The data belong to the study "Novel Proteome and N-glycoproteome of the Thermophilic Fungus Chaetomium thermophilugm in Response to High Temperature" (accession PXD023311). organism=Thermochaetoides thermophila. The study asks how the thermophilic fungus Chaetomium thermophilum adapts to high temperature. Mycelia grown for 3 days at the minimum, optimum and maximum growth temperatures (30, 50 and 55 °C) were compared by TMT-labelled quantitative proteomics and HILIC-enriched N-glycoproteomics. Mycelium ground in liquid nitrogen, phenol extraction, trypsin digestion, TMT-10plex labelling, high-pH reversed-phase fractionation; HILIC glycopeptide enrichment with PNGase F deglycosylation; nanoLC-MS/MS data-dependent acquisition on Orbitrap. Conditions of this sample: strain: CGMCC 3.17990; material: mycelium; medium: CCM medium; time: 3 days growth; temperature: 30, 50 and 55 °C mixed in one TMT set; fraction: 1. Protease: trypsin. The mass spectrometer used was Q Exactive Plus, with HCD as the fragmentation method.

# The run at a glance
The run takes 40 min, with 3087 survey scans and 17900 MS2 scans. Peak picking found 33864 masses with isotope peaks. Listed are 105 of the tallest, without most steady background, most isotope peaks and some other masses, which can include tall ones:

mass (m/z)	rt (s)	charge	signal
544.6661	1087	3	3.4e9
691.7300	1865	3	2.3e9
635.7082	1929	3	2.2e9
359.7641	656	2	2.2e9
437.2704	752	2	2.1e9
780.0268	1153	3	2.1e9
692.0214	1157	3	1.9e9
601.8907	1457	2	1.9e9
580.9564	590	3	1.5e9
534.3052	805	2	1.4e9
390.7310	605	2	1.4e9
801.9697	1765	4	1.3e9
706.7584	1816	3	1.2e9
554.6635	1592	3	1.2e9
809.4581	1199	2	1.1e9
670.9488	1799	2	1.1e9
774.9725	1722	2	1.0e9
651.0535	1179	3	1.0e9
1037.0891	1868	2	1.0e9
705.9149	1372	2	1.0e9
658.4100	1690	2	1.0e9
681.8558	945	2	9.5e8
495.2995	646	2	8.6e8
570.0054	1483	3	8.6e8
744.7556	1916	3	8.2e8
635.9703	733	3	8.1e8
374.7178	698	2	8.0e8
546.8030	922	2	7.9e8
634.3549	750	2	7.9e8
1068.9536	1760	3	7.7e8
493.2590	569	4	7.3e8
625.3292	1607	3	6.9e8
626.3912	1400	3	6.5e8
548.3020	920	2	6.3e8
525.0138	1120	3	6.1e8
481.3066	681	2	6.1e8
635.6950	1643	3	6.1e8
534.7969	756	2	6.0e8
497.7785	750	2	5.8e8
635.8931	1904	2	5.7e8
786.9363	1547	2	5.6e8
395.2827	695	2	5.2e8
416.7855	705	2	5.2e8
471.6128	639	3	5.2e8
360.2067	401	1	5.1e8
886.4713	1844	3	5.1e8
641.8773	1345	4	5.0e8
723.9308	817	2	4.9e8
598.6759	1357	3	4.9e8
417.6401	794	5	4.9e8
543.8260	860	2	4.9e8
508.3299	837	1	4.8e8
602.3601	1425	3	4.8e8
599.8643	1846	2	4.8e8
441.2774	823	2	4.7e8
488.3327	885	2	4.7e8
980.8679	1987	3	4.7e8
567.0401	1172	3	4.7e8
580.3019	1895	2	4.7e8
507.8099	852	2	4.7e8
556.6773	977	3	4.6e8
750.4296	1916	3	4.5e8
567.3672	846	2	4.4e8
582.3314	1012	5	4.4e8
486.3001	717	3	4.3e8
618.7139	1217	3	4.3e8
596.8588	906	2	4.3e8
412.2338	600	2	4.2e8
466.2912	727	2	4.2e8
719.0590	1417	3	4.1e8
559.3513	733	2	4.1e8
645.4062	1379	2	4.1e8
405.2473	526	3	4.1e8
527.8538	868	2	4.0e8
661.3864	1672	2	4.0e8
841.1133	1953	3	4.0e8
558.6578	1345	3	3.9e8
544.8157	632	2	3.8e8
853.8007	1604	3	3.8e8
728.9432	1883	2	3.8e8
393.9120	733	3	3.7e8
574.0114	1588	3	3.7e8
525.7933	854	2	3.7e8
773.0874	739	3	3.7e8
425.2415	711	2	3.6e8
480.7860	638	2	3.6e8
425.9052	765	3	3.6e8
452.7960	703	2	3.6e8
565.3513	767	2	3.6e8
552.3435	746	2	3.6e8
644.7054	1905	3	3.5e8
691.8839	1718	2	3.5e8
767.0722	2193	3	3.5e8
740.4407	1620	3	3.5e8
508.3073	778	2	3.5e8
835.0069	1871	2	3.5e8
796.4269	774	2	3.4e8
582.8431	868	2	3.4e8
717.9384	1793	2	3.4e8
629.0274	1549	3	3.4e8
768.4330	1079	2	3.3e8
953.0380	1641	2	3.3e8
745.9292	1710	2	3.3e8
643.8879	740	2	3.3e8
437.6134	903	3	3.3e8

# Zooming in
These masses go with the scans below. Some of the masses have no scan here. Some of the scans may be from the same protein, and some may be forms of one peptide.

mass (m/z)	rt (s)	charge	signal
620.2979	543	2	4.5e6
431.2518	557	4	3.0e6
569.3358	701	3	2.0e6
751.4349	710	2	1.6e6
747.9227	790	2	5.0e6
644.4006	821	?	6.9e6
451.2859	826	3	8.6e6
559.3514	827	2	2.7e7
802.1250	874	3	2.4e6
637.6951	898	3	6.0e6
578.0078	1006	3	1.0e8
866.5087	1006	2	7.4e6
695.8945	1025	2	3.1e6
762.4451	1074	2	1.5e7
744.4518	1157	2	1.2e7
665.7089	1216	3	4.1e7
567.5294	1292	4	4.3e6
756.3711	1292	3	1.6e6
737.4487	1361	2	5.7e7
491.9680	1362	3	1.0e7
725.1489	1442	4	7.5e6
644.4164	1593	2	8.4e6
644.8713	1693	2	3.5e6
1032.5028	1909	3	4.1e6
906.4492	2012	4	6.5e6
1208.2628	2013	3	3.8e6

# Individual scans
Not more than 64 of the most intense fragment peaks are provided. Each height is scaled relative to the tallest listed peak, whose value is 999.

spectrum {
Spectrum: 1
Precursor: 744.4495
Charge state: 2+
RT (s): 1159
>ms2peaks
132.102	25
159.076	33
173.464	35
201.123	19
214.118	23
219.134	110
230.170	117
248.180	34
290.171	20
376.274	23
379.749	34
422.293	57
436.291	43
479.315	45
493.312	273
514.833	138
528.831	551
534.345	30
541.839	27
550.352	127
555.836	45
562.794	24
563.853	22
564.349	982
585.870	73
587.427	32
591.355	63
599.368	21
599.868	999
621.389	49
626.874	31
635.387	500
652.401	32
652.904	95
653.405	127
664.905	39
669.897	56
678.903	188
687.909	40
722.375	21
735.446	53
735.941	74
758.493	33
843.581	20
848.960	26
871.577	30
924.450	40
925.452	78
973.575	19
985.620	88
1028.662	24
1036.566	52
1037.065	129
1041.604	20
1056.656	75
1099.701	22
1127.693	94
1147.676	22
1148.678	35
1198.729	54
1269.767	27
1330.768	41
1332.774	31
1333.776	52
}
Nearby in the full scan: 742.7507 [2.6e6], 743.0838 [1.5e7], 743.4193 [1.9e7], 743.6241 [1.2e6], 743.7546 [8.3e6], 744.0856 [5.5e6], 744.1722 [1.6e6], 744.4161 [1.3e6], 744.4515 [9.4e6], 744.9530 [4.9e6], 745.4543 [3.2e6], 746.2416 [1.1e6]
Assigned peaks:
132.10 → y1
219.13 → y2
290.17 → y3
587.43 → b1
758.49 → b3
871.58 → b4
985.62 → b5
493.31 → b5++
1056.66 → b6
528.83 → b6++
1127.69 → b7
564.35 → b7++
1198.73 → b8
599.87 → b8++
1269.77 → b9
635.39 → b9++
678.90 → b10++
201.12 → y2-H2O
555.84 → b7-NH3++
591.36 → b8-NH3++
626.87 → b9-NH3++
669.90 → b10-H2O++
843.58 → a4
1028.66 → a6
1099.70 → a7
735.45 → precursor-H2O++
735.94 → precursor-NH3++
159.08 → int. AS
214.12 → int. AAA
230.17 → cleaved tag
Sequence: (tmt)-K(tmt)GNLNAAAASL 0.99
Protein: Putative transporter protein (CTHT_0019260, G0S312, Chaetomium thermophilum)

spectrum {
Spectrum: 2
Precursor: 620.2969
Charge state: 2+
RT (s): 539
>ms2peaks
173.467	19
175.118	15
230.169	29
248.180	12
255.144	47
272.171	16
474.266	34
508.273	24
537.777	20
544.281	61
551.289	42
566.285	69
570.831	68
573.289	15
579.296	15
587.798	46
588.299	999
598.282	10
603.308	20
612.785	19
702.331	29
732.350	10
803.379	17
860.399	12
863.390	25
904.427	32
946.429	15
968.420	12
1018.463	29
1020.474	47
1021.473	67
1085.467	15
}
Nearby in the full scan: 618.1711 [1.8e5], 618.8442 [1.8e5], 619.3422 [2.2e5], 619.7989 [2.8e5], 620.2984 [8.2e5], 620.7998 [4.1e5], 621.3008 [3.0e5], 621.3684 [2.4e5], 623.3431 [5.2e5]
Assigned peaks:
175.12 → y1
272.17 → y2
474.27 → y4
603.31 → y5
732.35 → y6
863.39 → y7
968.42 → b6
255.14 → y2-NH3
573.29 → b3-CH4SO
702.33 → b4-CH4SO
803.38 → b5-CH4SO
904.43 → b6-CH4SO
588.30 → precursor-CH4SO++
230.17 → cleaved tag
Sequence: (tmt)-M(ox)MEETTPR 0.85
Protein: Putative transporter protein (CTHT_0019260, G0S312, Chaetomium thermophilum)

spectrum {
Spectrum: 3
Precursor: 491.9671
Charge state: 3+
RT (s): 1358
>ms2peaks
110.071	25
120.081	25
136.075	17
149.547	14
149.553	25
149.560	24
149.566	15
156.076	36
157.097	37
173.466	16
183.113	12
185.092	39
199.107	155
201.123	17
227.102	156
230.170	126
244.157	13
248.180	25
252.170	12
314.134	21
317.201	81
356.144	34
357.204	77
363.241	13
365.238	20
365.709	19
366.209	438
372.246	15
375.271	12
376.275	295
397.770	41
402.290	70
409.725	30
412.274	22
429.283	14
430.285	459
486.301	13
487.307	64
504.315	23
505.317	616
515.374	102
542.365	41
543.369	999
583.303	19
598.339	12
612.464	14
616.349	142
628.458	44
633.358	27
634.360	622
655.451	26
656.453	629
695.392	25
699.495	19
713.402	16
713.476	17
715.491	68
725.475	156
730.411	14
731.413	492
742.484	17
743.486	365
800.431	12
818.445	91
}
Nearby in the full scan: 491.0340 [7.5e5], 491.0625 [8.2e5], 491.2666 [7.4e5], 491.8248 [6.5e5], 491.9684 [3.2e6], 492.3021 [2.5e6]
Assigned peaks:
376.28 → y1
505.32 → y2
634.36 → y3
731.41 → y4
366.21 → y4++
818.45 → y5
409.73 → y5++
317.20 → b1
430.29 → b2
543.37 → b3
656.45 → b4
743.49 → b5
487.31 → y2-H2O
244.16 → y2-H2O++
616.35 → y3-H2O
713.40 → y4-H2O
357.20 → y4-H2O++
800.43 → y5-H2O
412.27 → b2-H2O
725.48 → b5-H2O
402.29 → a2
515.37 → a3
628.46 → a4
715.49 → a5
157.10 → int. SP-CO
183.11 → int. LS-H2O
185.09 → int. SP
199.11 → int. PE-CO
201.12 → int. LS
227.10 → int. PE
314.13 → int. SPE
356.14 → int. PEE
230.17 → cleaved tag
Sequence: (tmt)-SLILSPEEK(tmt) 0.99
Protein: Mitochondrial respiratory chain complexes assembly protein rca1-like protein (CTHT_0029080, G0S820, Chaetomium thermophilum)

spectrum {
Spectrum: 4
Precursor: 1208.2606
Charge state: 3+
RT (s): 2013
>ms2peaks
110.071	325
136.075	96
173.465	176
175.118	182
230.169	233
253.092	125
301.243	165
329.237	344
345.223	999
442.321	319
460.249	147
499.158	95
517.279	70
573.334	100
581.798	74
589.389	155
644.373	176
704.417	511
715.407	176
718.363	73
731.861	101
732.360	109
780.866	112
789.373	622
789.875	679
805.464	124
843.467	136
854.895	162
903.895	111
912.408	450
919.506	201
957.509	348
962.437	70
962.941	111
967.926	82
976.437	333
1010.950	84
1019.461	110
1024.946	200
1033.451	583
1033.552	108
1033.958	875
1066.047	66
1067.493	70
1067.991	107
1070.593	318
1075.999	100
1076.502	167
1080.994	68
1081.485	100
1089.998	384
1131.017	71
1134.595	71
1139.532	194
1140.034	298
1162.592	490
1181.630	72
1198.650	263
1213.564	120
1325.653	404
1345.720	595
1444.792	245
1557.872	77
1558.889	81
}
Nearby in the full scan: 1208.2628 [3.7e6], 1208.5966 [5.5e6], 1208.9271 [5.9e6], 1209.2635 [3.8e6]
Assigned peaks:
175.12 → y1
345.22 → y3
460.25 → y4
573.33 → y5
644.37 → y6
715.41 → y7
843.47 → y8
957.51 → y9
1070.59 → y10
1198.65 → y11
1345.72 → y12
1444.79 → y13
1557.87 → y14
329.24 → b1
442.32 → b2
589.39 → b3
704.42 → b4
805.46 → b5
919.51 → b6
1033.55 → b7
1162.59 → b8
1325.65 → b9
731.86 → b10++
789.37 → b11++
854.90 → b12++
912.41 → b13++
976.44 → b14++
1033.45 → b15++
1090.00 → b16++
1139.53 → b17++
1181.63 → y11-NH3
780.87 → b11-NH3++
903.90 → b13-NH3++
967.93 → b14-NH3++
1024.95 → b15-NH3++
1080.99 → b16-H2O++
1081.49 → b16-NH3++
1131.02 → b17-NH3++
301.24 → a1
1134.60 → a8
253.09 → int. HD
499.16 → int. HDMD
110.07 → H immonium
136.08 → Y immonium
230.17 → cleaved tag
732.36 → b10++ isotope
789.88 → b11++ isotope
1033.96 → b15++ isotope
1140.03 → b17++ isotope
1558.89 → y14 isotope
Sequence: (tmt)-VIFDTNNEYHDMDQNLVFQLNQAAIDGIR 0.99
Protein: cellulase (CTHT_0055880, G0SC45, Chaetomium thermophilum)

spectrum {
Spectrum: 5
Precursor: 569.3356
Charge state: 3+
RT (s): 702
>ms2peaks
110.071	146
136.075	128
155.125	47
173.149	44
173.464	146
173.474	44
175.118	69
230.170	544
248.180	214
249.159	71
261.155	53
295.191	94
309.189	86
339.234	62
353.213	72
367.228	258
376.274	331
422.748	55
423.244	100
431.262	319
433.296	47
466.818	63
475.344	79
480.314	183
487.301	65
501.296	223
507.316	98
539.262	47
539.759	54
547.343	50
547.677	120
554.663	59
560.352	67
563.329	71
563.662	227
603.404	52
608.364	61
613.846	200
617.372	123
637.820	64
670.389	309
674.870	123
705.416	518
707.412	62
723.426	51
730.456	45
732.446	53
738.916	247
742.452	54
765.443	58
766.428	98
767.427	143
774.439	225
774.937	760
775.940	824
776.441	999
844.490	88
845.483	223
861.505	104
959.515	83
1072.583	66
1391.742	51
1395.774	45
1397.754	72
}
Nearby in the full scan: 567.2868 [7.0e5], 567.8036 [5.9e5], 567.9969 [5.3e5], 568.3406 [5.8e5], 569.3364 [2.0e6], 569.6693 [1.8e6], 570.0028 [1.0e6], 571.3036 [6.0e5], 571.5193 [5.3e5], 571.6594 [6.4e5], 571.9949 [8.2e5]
Assigned peaks:
376.27 → y1
507.32 → y2
608.36 → y3
705.42 → y4
353.21 → y4++
431.26 → y5++
613.85 → y8++
670.39 → y9++
367.23 → b1
480.31 → b2
617.37 → b3
309.19 → b3++
730.46 → b4
845.48 → b5
423.24 → b5++
501.30 → b6++
844.49 → y5-NH3
422.75 → y5-NH3++
959.52 → y6-NH3
339.23 → a1
563.33 → precursor-H2O+++
563.66 → precursor-NH3+++
110.07 → H immonium
230.17 → cleaved tag
Sequence: (tmt)-HIHIDRPTMK(tmt) 0.99
Protein: Mitochondrial respiratory chain complexes assembly protein rca1-like protein (CTHT_0029080, G0S820, Chaetomium thermophilum)

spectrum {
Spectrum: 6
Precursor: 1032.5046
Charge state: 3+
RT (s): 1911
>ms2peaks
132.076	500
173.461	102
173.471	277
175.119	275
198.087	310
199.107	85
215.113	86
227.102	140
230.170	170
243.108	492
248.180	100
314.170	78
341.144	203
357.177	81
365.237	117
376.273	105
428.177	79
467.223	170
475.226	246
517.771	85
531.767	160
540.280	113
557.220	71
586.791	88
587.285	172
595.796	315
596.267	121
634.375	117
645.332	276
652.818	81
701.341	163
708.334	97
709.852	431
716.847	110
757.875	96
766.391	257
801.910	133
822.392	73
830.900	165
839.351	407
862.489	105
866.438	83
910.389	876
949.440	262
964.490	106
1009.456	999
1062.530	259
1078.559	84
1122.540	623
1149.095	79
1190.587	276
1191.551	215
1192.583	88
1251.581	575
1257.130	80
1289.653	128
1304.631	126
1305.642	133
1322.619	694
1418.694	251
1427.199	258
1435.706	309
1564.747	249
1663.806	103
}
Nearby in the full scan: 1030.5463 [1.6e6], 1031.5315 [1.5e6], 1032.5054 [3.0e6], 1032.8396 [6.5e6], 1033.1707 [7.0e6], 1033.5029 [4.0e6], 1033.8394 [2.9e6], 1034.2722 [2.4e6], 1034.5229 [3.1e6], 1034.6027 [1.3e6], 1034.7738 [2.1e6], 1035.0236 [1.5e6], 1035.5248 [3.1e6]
Assigned peaks:
175.12 → y1
467.22 → y3
596.27 → y4
839.35 → y6
910.39 → y7
1009.46 → y8
1122.54 → y9
1251.58 → y10
1322.62 → y11
1435.71 → y12
1564.75 → y13
1663.81 → y14
1191.55 → b8
1304.63 → b9
314.17 → int. ELA
357.18 → int. QVE
230.17 → cleaved tag
1305.64 → b9 isotope
Sequence: (tmt)-GQPE(cam)NSEYIQVELAEIVANEEYER 0.35 / (tmt)-GQPENSE(cam)YIQVELAEIVANEEYER 0.35
Same sequence; the site is what is uncertain.
Protein: Putative transporter protein (CTHT_0019260, G0S312, Chaetomium thermophilum), if the peptide is right

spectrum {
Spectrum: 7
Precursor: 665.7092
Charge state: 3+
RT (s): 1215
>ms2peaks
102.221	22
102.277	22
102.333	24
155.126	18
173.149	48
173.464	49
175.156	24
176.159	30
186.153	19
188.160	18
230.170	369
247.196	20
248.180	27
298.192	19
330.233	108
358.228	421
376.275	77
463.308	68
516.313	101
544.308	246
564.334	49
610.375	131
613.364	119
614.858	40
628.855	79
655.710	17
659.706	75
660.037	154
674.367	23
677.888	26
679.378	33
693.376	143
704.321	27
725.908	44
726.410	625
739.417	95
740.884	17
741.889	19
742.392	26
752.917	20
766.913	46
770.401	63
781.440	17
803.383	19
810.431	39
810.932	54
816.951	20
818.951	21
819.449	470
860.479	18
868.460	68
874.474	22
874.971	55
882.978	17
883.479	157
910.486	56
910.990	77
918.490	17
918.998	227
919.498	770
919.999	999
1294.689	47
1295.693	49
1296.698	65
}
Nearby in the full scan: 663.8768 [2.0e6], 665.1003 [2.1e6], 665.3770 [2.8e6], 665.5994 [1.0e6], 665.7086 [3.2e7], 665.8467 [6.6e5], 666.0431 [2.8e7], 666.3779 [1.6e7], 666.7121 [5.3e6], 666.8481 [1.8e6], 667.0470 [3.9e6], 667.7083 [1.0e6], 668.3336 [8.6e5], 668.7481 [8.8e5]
Assigned peaks:
376.28 → y1
463.31 → y2
610.38 → y3
739.42 → y4
868.46 → y5
613.36 → y6++
677.89 → y7++
726.41 → y8++
819.45 → y9++
358.23 → b1
544.31 → b2
770.40 → b4
564.33 → b5++
628.86 → b6++
693.38 → b7++
766.91 → b8++
810.43 → b9++
810.93 → y9-NH3++
330.23 → a1
516.31 → a2
659.71 → precursor-H2O+++
660.04 → precursor-NH3+++
230.17 → cleaved tag
Sequence: (tmt)-QWPEK(tmt)EEFSK(tmt) 0.99
Protein: Mitochondrial respiratory chain complexes assembly protein rca1-like protein (CTHT_0029080, G0S820, Chaetomium thermophilum)

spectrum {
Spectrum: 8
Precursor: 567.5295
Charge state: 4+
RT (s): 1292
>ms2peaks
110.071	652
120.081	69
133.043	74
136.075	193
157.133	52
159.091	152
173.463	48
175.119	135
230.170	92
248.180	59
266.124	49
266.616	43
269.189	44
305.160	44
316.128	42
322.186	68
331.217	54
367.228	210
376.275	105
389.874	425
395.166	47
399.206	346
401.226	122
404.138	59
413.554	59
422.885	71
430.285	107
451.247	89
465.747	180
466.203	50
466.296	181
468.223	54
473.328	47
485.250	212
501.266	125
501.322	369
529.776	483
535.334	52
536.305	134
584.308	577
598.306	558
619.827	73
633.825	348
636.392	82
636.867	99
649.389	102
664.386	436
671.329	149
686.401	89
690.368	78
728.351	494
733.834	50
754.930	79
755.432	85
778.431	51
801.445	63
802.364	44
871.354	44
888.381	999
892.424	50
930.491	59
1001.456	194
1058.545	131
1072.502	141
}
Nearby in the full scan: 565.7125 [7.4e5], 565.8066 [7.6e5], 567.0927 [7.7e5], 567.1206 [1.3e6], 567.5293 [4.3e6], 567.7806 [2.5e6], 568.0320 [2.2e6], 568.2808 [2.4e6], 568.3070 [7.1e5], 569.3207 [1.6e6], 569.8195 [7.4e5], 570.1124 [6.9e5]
Assigned peaks:
175.12 → y1
322.19 → y2
485.25 → y3
671.33 → y4
728.35 → y5
888.38 → y6
1001.46 → y7
1072.50 → y8
733.83 → y12++
802.36 → y13++
331.22 → b1
430.29 → b2
501.32 → b3
664.39 → b4
801.45 → b5
401.23 → b5++
930.49 → b6
465.75 → b6++
501.27 → b7++
1058.55 → b8
529.78 → b8++
598.31 → b9++
399.21 → b9+++
633.83 → b10++
422.89 → b10+++
690.37 → b11++
305.16 → y2-NH3
468.22 → y3-NH3
871.35 → y6-NH3
473.33 → a3
636.39 → a4
266.12 → int. AGH
395.17 → int. HEAG
404.14 → int. C(cam)GW
110.07 → H immonium
120.08 → F immonium
133.04 → C(cam) immonium
136.08 → Y immonium
159.09 → W immonium
230.17 → cleaved tag
Sequence: (tmt)-TVAYHEAGHAIC(cam)GWYFR 0.99
Protein: Mitochondrial respiratory chain complexes assembly protein rca1-like protein (CTHT_0029080, G0S820, Chaetomium thermophilum)

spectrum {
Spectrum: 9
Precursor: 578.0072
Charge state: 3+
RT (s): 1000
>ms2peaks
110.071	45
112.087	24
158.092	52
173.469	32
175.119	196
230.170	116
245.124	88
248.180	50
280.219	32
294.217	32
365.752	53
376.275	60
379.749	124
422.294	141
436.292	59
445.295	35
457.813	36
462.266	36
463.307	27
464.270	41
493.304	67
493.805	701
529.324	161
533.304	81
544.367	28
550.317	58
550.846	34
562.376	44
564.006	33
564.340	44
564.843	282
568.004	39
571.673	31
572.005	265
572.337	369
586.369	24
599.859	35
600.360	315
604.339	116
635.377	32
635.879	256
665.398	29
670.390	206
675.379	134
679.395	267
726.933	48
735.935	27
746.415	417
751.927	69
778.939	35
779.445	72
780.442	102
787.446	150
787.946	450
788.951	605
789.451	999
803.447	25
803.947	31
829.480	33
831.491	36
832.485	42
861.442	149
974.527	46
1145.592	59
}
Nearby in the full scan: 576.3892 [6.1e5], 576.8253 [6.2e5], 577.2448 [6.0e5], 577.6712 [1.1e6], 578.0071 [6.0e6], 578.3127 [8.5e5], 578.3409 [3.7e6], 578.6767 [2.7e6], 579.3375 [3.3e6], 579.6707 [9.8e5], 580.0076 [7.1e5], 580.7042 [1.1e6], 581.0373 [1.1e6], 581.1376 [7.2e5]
Assigned peaks:
175.12 → y1
462.27 → y4
533.30 → y5
604.34 → y6
675.38 → y7
746.42 → y8
861.44 → y9
974.53 → y10
1145.59 → y12
294.22 → b1++
379.75 → b3++
436.29 → b4++
493.81 → b5++
529.32 → b6++
564.84 → b7++
600.36 → b8++
635.88 → b9++
679.40 → b10++
735.94 → b11++
158.09 → y1-NH3
245.12 → y2-NH3
670.39 → b10-H2O++
726.93 → b11-H2O++
572.01 → precursor-H2O+++
572.34 → precursor-NH3+++
112.09 → R-NH3 immonium
230.17 → cleaved tag
Sequence: (tmt)-K(tmt)GNLN(deam)AAAASLSR 0.99
Protein: Putative transporter protein (CTHT_0019260, G0S312, Chaetomium thermophilum)

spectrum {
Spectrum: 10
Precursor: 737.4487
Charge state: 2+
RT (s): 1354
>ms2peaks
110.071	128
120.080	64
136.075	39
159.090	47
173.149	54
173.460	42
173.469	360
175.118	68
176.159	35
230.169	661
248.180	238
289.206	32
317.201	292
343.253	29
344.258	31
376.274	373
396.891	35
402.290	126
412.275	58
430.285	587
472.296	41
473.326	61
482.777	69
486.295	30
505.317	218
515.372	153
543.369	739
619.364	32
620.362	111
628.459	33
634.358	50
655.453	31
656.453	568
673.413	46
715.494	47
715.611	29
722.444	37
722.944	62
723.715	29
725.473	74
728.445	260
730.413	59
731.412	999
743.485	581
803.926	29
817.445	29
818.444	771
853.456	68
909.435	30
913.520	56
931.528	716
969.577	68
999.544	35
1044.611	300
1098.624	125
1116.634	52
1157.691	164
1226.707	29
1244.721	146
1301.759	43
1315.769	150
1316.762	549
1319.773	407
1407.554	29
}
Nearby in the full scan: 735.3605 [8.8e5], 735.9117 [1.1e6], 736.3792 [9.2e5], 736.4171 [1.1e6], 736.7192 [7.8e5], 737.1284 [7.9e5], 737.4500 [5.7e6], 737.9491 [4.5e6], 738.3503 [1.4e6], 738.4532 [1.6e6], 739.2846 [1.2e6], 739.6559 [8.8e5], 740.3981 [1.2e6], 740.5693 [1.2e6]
The same neutral mass as scan 3, at another charge and at about the same time. Recurring here: scan 3's b3, b4, b5, y1, y2, y3, y4 and y5.
Assigned peaks:
376.27 → y1
505.32 → y2
634.36 → y3
731.41 → y4
818.44 → y5
931.53 → y6
1044.61 → y7
1157.69 → y8
317.20 → b1
430.29 → b2
543.37 → b3
656.45 → b4
743.49 → b5
969.58 → b7
1098.62 → b8
913.52 → y6-H2O
412.28 → b2-H2O
725.47 → b5-H2O
289.21 → a1
402.29 → a2
515.37 → a3
628.46 → a4
715.49 → a5
728.45 → precursor-H2O++
230.17 → cleaved tag
Sequence: (tmt)-SLILSPEEK(tmt) 0.99
Protein: Mitochondrial respiratory chain complexes assembly protein rca1-like protein (CTHT_0029080, G0S820, Chaetomium thermophilum)

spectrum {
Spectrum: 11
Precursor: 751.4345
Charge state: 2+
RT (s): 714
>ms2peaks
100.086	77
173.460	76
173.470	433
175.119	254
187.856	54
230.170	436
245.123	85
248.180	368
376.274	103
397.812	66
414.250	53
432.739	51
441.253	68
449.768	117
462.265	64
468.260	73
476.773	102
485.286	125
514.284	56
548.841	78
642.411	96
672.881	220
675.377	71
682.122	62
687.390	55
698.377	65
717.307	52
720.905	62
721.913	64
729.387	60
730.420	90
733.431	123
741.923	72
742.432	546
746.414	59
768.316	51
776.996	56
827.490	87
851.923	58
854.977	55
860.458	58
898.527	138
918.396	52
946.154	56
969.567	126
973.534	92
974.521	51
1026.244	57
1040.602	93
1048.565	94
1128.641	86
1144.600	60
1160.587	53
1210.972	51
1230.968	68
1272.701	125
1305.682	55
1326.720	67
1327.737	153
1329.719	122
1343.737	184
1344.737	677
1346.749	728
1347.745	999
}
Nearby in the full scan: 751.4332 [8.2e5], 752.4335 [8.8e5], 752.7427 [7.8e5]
Relative to scan 9, the neutral mass is about 230.15 Da lighter. Recurring here: scan 9's y1, y4, y7 and y8. Shifted by that mass, divided by the ion's charge: that scan's b6++ to 414.25, b7++ to 449.77, b8++ to 485.29.
Assigned peaks:
175.12 → y1
462.27 → y4
675.38 → y7
746.41 → y8
860.46 → y9
973.53 → y10
1144.60 → y12
642.41 → b4
827.49 → b6
414.25 → b6++
898.53 → b7
449.77 → b7++
969.57 → b8
485.29 → b8++
1040.60 → b9
245.12 → y2-NH3
729.39 → y8-NH3
441.25 → b7-NH3++
476.77 → b8-NH3++
742.43 → precursor-H2O++
230.17 → cleaved tag
Sequence: (tmt)-KGNLNAAAASLSR 0.70 / K(tmt)GNLNAAAASLSR 0.30
Same sequence; the site is what is uncertain.
Protein: Putative transporter protein (CTHT_0019260, G0S312, Chaetomium thermophilum)

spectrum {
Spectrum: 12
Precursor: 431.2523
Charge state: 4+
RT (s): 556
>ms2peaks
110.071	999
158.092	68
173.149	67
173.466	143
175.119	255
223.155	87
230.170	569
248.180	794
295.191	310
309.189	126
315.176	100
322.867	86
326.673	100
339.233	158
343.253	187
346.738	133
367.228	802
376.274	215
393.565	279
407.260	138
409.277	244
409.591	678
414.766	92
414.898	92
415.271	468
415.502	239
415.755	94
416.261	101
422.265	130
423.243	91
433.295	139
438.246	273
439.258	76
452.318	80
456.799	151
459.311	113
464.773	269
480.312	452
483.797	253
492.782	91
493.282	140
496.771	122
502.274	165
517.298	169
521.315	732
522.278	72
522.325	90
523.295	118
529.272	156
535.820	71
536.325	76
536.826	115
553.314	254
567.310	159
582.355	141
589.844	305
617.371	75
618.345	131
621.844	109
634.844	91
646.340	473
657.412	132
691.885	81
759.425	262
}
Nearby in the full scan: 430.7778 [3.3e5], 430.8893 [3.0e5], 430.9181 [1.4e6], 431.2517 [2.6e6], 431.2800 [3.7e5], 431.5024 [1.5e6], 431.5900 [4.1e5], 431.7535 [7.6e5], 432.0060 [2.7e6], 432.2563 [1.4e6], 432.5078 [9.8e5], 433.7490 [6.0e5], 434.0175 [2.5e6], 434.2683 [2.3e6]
Relative to scan 5, the neutral mass is about 16.00 Da heavier. The peaks in common include that scan's b1, b2, b3, b3++, b5++ and y1. Shifted by that mass, divided by the ion's charge: scan 5's y5++ to 439.26, y8++ to 621.84.
Assigned peaks:
376.27 → y1
439.26 → y5++
496.77 → y6++
553.31 → y7++
621.84 → y8++
414.90 → y8+++
367.23 → b1
480.31 → b2
617.37 → b3
309.19 → b3++
423.24 → b5++
459.31 → y2-CH4SO
657.41 → y4-CH4SO
407.26 → y5-CH4SO++
464.77 → y6-CH4SO++
521.32 → y7-CH4SO++
589.84 → y8-CH4SO++
492.78 → b6-NH3++
339.23 → a1
452.32 → a2
522.28 → int. HIDR
110.07 → H immonium
230.17 → cleaved tag
Sequence: (tmt)-HIHIDRPTM(ox)K(tmt) 0.99
Protein: Mitochondrial respiratory chain complexes assembly protein rca1-like protein (CTHT_0029080, G0S820, Chaetomium thermophilum)

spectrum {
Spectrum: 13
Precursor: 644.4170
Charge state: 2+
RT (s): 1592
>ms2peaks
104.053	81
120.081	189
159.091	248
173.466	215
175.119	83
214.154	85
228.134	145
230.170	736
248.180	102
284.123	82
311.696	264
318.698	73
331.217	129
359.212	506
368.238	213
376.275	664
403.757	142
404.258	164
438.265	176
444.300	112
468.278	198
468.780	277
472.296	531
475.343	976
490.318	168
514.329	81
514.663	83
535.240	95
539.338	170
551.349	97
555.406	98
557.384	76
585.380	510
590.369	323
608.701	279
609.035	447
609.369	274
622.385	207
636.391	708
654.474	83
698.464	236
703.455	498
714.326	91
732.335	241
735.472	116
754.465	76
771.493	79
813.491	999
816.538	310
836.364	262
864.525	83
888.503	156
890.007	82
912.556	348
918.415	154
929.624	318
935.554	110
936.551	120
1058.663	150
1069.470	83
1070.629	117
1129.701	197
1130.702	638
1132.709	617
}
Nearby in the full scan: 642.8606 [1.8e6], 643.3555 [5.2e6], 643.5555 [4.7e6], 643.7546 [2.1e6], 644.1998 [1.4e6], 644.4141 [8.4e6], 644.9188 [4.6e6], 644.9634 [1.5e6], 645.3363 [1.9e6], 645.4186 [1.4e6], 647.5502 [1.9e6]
Assigned peaks:
376.28 → y1
475.34 → y2
590.37 → y3
703.46 → y4
816.54 → y5
929.62 → y6
359.21 → b1
472.30 → b2
585.38 → b3
698.46 → b4
813.49 → b5
912.56 → b6
331.22 → a1
444.30 → a2
557.38 → a3
230.17 → cleaved tag
Sequence: (tmt)-ELILDVK(tmt) 0.85 / (tmt)-EILLDVK(tmt) 0.15
Mass alone cannot separate the I and L versions.
Protein: Putative ras guanyl-nucleotide exchange factor (CTHT_0002130, G0RZ91, Chaetomium thermophilum)

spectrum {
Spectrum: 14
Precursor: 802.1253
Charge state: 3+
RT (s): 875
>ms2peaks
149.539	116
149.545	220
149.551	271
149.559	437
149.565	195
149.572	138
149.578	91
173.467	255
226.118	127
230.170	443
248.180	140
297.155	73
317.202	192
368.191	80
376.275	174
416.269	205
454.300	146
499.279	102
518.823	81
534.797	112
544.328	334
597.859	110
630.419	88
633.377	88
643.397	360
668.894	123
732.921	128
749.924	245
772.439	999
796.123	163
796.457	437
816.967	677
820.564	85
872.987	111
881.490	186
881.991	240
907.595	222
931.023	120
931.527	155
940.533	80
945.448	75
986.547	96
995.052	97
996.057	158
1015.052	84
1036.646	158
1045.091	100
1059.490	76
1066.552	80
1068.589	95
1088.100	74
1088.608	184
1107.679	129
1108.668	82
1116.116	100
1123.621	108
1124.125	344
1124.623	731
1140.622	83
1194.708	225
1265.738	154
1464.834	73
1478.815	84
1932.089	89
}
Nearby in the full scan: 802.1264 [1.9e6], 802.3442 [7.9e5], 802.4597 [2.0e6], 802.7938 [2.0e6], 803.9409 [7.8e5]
Assigned peaks:
376.28 → y1
820.56 → y3
907.60 → y4
454.30 → y4++
1036.65 → y5
518.82 → y5++
1107.68 → y6
1194.71 → y7
597.86 → y7++
1265.74 → y8
633.38 → y8++
668.89 → y9++
1464.83 → y11
732.92 → y11++
816.97 → y13++
881.49 → y14++
931.02 → y15++
995.05 → y16++
317.20 → b1
416.27 → b2
544.33 → b3
643.40 → b4
772.44 → b5
940.53 → b7
1068.59 → b9
1015.05 → b17++
986.55 → y16-NH3++
796.12 → precursor-H2O+++
796.46 → precursor-NH3+++
226.12 → int. PAG
297.16 → int. PAGA
368.19 → int. PAGAA
230.17 → cleaved tag
881.99 → y14++ isotope
931.53 → y15++ isotope
Sequence: (tmt)-SVQVEPAGAAASAESSK(tmt)K(tmt) 0.99
Protein: Putative ras guanyl-nucleotide exchange factor (CTHT_0002130, G0RZ91, Chaetomium thermophilum)

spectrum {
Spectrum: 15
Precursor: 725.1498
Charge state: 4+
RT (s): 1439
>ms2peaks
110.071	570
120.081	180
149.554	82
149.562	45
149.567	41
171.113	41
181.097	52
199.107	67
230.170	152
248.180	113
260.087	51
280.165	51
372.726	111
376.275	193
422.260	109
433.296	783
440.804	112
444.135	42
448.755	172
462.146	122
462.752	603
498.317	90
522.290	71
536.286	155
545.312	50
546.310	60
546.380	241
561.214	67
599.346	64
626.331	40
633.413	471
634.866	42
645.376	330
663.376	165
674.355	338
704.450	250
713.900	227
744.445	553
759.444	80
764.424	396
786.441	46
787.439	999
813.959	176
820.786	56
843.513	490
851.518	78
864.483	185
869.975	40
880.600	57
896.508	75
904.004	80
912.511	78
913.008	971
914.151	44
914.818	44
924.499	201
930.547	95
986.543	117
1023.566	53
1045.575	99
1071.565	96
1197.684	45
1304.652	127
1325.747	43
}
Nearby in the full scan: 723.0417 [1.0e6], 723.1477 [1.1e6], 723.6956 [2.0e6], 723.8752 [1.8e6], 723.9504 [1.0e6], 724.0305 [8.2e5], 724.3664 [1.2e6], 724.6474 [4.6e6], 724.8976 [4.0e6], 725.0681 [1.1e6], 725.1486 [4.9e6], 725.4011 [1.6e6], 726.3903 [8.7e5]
Assigned peaks:
376.28 → y1
880.60 → y3
440.80 → y3++
498.32 → y4++
1197.68 → y6
599.35 → y6++
634.87 → y7++
1325.75 → y8
663.38 → y8++
713.90 → y9++
764.42 → y10++
813.96 → y11++
864.48 → y12++
913.01 → y13++
986.54 → y14++
545.31 → b3
674.36 → b4
787.44 → b5
924.50 → b6
462.75 → b6++
1071.57 → b7
536.29 → b7++
904.00 → y13-H2O++
626.33 → b9-H2O++
759.44 → a5
896.51 → a6
171.11 → int. PT-CO
181.10 → int. PT-H2O
199.11 → int. PT
110.07 → H immonium
120.08 → F immonium
230.17 → cleaved tag
546.31 → b3 isotope
Sequence: (tmt)-VSEELHFPTVTTGASDDFK(tmt)K(tmt) as its M+2 isotope 0.99
Protein: Mitochondrial respiratory chain complexes assembly protein rca1-like protein (CTHT_0029080, G0S820, Chaetomium thermophilum)

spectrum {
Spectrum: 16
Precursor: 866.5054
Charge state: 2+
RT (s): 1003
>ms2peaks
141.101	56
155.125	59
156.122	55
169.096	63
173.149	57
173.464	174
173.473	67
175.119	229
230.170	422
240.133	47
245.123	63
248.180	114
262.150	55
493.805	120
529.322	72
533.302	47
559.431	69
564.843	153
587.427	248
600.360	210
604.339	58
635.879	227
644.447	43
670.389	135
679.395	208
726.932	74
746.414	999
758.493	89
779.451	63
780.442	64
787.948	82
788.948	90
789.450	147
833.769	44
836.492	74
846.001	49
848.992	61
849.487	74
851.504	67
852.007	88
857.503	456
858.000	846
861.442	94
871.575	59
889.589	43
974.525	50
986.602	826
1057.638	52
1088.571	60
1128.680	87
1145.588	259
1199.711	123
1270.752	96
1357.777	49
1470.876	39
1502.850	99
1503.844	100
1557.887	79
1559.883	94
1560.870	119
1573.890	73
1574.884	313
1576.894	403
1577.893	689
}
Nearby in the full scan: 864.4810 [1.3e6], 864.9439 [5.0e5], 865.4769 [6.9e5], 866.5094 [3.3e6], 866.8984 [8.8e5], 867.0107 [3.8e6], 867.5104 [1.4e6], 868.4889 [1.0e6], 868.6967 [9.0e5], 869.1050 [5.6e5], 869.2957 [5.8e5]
The same neutral mass as scan 9, in a different charge state and at about the same time. Shared peaks include that scan's b10++, y1, y5, y6, y8, y9, y10 and y12.
Assigned peaks:
175.12 → y1
262.15 → y2
533.30 → y5
604.34 → y6
746.41 → y8
861.44 → y9
974.53 → y10
1088.57 → y11
1145.59 → y12
587.43 → b1
644.45 → b2
758.49 → b3
871.58 → b4
986.60 → b5
1057.64 → b6
529.32 → b6++
1128.68 → b7
564.84 → b7++
1199.71 → b8
600.36 → b8++
1270.75 → b9
635.88 → b9++
1357.78 → b10
679.40 → b10++
1470.88 → b11
1557.89 → b12
779.45 → b12++
245.12 → y2-NH3
670.39 → b10-H2O++
726.93 → b11-H2O++
559.43 → a1
857.50 → precursor-H2O++
858.00 → precursor-NH3++
230.17 → cleaved tag
Sequence: (tmt)-K(tmt)GNLN(deam)AAAASLSR 0.99
Protein: Putative transporter protein (CTHT_0019260, G0S312, Chaetomium thermophilum)

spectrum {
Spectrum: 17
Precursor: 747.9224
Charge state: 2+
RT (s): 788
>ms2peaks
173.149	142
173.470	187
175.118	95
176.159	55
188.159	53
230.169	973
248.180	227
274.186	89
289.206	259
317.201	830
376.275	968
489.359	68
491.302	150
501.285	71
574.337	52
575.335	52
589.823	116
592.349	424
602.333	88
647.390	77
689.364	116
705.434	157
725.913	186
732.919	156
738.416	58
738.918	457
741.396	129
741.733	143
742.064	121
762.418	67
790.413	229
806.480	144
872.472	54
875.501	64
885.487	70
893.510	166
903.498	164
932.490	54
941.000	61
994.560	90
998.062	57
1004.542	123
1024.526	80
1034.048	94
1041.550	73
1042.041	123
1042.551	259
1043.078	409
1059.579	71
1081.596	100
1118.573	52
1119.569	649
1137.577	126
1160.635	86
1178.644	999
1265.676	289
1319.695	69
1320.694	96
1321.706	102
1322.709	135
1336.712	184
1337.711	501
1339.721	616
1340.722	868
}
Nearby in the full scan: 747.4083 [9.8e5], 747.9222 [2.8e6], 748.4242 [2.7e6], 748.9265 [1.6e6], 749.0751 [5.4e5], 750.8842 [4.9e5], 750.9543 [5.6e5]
Assigned peaks:
376.28 → y1
491.30 → y2
592.35 → y3
705.43 → y4
806.48 → y5
893.51 → y6
994.56 → y7
1081.60 → y8
1178.64 → y9
589.82 → y9++
317.20 → b1
501.29 → b3
602.33 → b4
689.36 → b5
790.41 → b6
903.50 → b7
1004.54 → b8
1119.57 → b9
574.34 → y3-H2O
875.50 → y6-H2O
1160.64 → y9-H2O
885.49 → b7-H2O
289.21 → a1
762.42 → a6
738.92 → precursor-H2O++
230.17 → cleaved tag
Sequence: (tmt)-SPSTSTITDK(tmt) 0.99
Protein: non-specific serine/threonine protein kinase (CTHT_0035130, G0S6P6, Chaetomium thermophilum)

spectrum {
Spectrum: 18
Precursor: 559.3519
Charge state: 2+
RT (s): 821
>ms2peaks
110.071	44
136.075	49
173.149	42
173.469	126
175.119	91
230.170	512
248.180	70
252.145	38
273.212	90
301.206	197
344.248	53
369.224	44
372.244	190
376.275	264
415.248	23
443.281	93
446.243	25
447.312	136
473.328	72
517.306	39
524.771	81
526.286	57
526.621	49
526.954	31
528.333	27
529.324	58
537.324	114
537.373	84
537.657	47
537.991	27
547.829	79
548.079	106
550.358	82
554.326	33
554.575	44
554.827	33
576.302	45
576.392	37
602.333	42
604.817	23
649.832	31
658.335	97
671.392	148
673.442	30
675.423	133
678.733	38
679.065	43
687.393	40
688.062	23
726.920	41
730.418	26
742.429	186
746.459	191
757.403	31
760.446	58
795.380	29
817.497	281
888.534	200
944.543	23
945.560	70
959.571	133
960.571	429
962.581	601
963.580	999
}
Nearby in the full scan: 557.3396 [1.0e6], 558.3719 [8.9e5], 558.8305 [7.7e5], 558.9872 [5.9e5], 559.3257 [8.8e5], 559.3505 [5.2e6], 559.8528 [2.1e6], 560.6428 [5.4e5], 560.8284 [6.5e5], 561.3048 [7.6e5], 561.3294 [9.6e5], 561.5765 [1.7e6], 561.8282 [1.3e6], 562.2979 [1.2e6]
Assigned peaks:
376.28 → y1
447.31 → y2
675.42 → y4
746.46 → y5
817.50 → y6
301.21 → b1
372.24 → b2
443.28 → b3
671.39 → b5
742.43 → b6
273.21 → a1
344.25 → a2
230.17 → cleaved tag
Sequence: (tmt)-AAADLAK(tmt) 0.45
Protein: Thiosulfate sulfurtransferase-like protein (CTHT_0029770, G0S8G2, Chaetomium thermophilum), if the peptide is right

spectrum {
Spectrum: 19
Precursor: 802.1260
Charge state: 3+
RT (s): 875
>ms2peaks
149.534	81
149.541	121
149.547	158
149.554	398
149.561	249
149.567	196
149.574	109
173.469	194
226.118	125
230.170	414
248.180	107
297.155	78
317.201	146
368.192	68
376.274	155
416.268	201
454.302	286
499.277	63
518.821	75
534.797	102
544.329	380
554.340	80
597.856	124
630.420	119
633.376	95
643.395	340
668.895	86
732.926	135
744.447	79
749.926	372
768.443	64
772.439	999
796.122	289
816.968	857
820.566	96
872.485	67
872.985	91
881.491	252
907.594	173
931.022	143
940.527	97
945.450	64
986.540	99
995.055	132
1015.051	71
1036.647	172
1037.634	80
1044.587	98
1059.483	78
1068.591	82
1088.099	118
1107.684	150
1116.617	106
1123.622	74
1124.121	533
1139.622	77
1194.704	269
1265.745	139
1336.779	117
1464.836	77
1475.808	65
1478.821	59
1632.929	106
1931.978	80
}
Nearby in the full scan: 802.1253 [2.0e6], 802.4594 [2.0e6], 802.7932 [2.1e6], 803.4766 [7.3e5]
The same precursor as scan 14 and at about the same time. The peaks in common include scan 14's y8++, y9++, y11, y11++, y13++, y14++, y15++ and y16++.
Assigned peaks:
376.27 → y1
820.57 → y3
907.59 → y4
454.30 → y4++
1036.65 → y5
518.82 → y5++
1107.68 → y6
554.34 → y6++
1194.70 → y7
597.86 → y7++
1265.75 → y8
633.38 → y8++
1336.78 → y9
668.90 → y9++
1464.84 → y11
732.93 → y11++
768.44 → y12++
1632.93 → y13
816.97 → y13++
881.49 → y14++
931.02 → y15++
995.06 → y16++
1044.59 → y17++
317.20 → b1
416.27 → b2
544.33 → b3
643.40 → b4
772.44 → b5
940.53 → b7
1068.59 → b9
1139.62 → b10
1015.05 → b17++
872.49 → y14-H2O++
872.99 → y14-NH3++
986.54 → y16-NH3++
744.45 → a5
796.12 → precursor-H2O+++
226.12 → int. PAG
297.16 → int. PAGA
368.19 → int. PAGAA
230.17 → cleaved tag
Sequence: (tmt)-SVQVEPAGAAASAESSK(tmt)K(tmt) 0.99
Protein: Putative ras guanyl-nucleotide exchange factor (CTHT_0002130, G0RZ91, Chaetomium thermophilum)

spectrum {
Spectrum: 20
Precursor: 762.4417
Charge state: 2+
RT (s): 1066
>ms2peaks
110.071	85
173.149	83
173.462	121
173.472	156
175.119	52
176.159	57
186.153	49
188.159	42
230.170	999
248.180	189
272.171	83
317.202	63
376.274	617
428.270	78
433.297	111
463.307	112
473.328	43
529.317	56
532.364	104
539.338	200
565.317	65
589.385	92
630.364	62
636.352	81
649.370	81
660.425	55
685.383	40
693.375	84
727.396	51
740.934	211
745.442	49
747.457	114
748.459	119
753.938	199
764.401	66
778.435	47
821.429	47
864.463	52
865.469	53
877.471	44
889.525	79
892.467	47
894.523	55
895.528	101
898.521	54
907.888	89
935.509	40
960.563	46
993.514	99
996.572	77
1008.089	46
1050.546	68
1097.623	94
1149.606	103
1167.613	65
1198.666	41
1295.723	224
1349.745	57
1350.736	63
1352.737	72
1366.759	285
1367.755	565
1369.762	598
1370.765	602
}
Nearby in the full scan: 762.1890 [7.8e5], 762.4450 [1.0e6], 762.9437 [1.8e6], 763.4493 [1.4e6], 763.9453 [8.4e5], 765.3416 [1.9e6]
Assigned peaks:
376.27 → y1
532.36 → y3
589.39 → y4
660.43 → y5
747.46 → y6
894.52 → y7
428.27 → b2
529.32 → b3
630.36 → b4
864.46 → b6
935.51 → b7
753.94 → precursor-NH3++
230.17 → cleaved tag
865.47 → b6 isotope
Sequence: (tmt)-PTTTFSAGGVK(tmt) 0.99
Protein: Putative transporter protein (CTHT_0019260, G0S312, Chaetomium thermophilum)

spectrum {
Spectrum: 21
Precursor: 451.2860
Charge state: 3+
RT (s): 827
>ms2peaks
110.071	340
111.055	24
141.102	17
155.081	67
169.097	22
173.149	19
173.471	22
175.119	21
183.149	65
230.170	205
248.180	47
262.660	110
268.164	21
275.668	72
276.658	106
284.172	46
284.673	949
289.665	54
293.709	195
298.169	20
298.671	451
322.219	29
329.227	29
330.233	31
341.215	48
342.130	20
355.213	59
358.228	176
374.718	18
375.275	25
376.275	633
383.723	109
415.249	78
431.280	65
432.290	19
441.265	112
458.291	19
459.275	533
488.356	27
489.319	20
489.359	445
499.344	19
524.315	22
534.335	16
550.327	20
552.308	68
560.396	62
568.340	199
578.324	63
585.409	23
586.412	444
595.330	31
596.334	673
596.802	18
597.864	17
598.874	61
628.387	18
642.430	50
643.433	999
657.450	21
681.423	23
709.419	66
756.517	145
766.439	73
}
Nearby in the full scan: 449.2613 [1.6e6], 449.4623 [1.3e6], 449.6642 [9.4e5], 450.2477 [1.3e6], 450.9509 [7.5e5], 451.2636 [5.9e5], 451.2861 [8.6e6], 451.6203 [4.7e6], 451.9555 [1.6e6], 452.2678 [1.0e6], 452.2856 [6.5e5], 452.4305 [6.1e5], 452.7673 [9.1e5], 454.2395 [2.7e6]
Assigned peaks:
376.28 → y1
489.36 → y2
586.41 → y3
293.71 → y3++
643.43 → y4
322.22 → y4++
756.52 → y5
358.23 → b1
459.28 → b2
596.33 → b3
298.67 → b3++
709.42 → b4
355.21 → b4++
766.44 → b5
383.72 → b5++
441.27 → b2-H2O
578.32 → b3-H2O
289.67 → b3-H2O++
374.72 → b5-H2O++
330.23 → a1
431.28 → a2
568.34 → a3
681.42 → a4
155.08 → int. GP
268.16 → int. LGP
110.07 → H immonium
230.17 → cleaved tag
Sequence: (tmt)-QTHLGPLK(tmt) 0.99
Protein: non-specific serine/threonine protein kinase (CTHT_0035130, G0S6P6, Chaetomium thermophilum)

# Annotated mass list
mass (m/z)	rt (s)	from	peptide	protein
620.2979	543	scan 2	(tmt)-M(ox)MEETTPR	Putative transporter protein (G0S312)
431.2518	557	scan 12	(tmt)-HIHIDRPTM(ox)K(tmt)	Mitochondrial respiratory chain complexes assembly protein rca1-like protein (G0S820)
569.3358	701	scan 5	(tmt)-HIHIDRPTMK(tmt)	Mitochondrial respiratory chain complexes assembly protein rca1-like protein (G0S820)
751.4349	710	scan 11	(tmt)-KGNLNAAAASLSR (site uncertain)	Putative transporter protein (G0S312)
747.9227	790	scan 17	(tmt)-SPSTSTITDK(tmt)	non-specific serine/threonine protein kinase (G0S6P6)
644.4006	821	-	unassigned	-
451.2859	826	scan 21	(tmt)-QTHLGPLK(tmt)	non-specific serine/threonine protein kinase (G0S6P6)
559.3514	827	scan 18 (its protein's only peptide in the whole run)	(tmt)-AAADLAK(tmt) (only a guess)	Thiosulfate sulfurtransferase-like protein (G0S8G2), if the peptide is right (rests on one peptide)
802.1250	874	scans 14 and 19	(tmt)-SVQVEPAGAAASAESSK(tmt)K(tmt)	Putative ras guanyl-nucleotide exchange factor (G0RZ91)
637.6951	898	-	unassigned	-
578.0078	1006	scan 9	(tmt)-K(tmt)GNLN(deam)AAAASLSR	Putative transporter protein (G0S312)
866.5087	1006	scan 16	(tmt)-K(tmt)GNLN(deam)AAAASLSR	Putative transporter protein (G0S312)
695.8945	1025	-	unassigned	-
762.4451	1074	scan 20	(tmt)-PTTTFSAGGVK(tmt)	Putative transporter protein (G0S312)
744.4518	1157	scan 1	(tmt)-K(tmt)GNLNAAAASL	Putative transporter protein (G0S312)
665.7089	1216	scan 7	(tmt)-QWPEK(tmt)EEFSK(tmt)	Mitochondrial respiratory chain complexes assembly protein rca1-like protein (G0S820)
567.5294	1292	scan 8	(tmt)-TVAYHEAGHAIC(cam)GWYFR	Mitochondrial respiratory chain complexes assembly protein rca1-like protein (G0S820)
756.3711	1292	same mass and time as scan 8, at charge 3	(tmt)-TVAYHEAGHAIC(cam)GWYFR	Mitochondrial respiratory chain complexes assembly protein rca1-like protein (G0S820)
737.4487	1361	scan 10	(tmt)-SLILSPEEK(tmt)	Mitochondrial respiratory chain complexes assembly protein rca1-like protein (G0S820)
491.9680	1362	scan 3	(tmt)-SLILSPEEK(tmt)	Mitochondrial respiratory chain complexes assembly protein rca1-like protein (G0S820)
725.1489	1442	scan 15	(tmt)-VSEELHFPTVTTGASDDFK(tmt)K(tmt) as its M+2 isotope	Mitochondrial respiratory chain complexes assembly protein rca1-like protein (G0S820)
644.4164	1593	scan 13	(tmt)-ELILDVK(tmt)	Putative ras guanyl-nucleotide exchange factor (G0RZ91)
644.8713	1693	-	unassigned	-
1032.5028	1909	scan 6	(tmt)-GQPE(cam)NSEYIQVELAEIVANEEYER (only a guess)	Putative transporter protein (G0S312), if the peptide is right
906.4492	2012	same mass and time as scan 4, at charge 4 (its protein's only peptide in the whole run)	(tmt)-VIFDTNNEYHDMDQNLVFQLNQAAIDGIR	cellulase (G0SC45) (rests on one peptide)
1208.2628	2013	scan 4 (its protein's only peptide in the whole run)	(tmt)-VIFDTNNEYHDMDQNLVFQLNQAAIDGIR	cellulase (G0SC45) (rests on one peptide)

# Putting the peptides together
- Scans 1, 2, 9, 11, 16 and 20: 4 peptides of Putative transporter protein (CTHT_0019260, G0S312, Chaetomium thermophilum). These scans cover residues 358-370, 641-648 and 655-665 of its 680 residues. Scan 6 may belong here too.
- Scans 3, 5, 7, 8, 10, 12 and 15: 5 peptides of Mitochondrial respiratory chain complexes assembly protein rca1-like protein (CTHT_0029080, G0S820, Chaetomium thermophilum). These scans cover residues 624-633, 710-718, 720-736, 785-804 and 898-907 of its 953 residues.
- Scans 13, 14 and 19: 2 peptides of Putative ras guanyl-nucleotide exchange factor (CTHT_0002130, G0RZ91, Chaetomium thermophilum). These scans cover residues 1022-1028 and 1040-1057 of its 1064 residues.
- Scans 17 and 21: 2 peptides of non-specific serine/threonine protein kinase (CTHT_0035130, G0S6P6, Chaetomium thermophilum). These scans cover residues 11-18 and 24-33 of its 637 residues.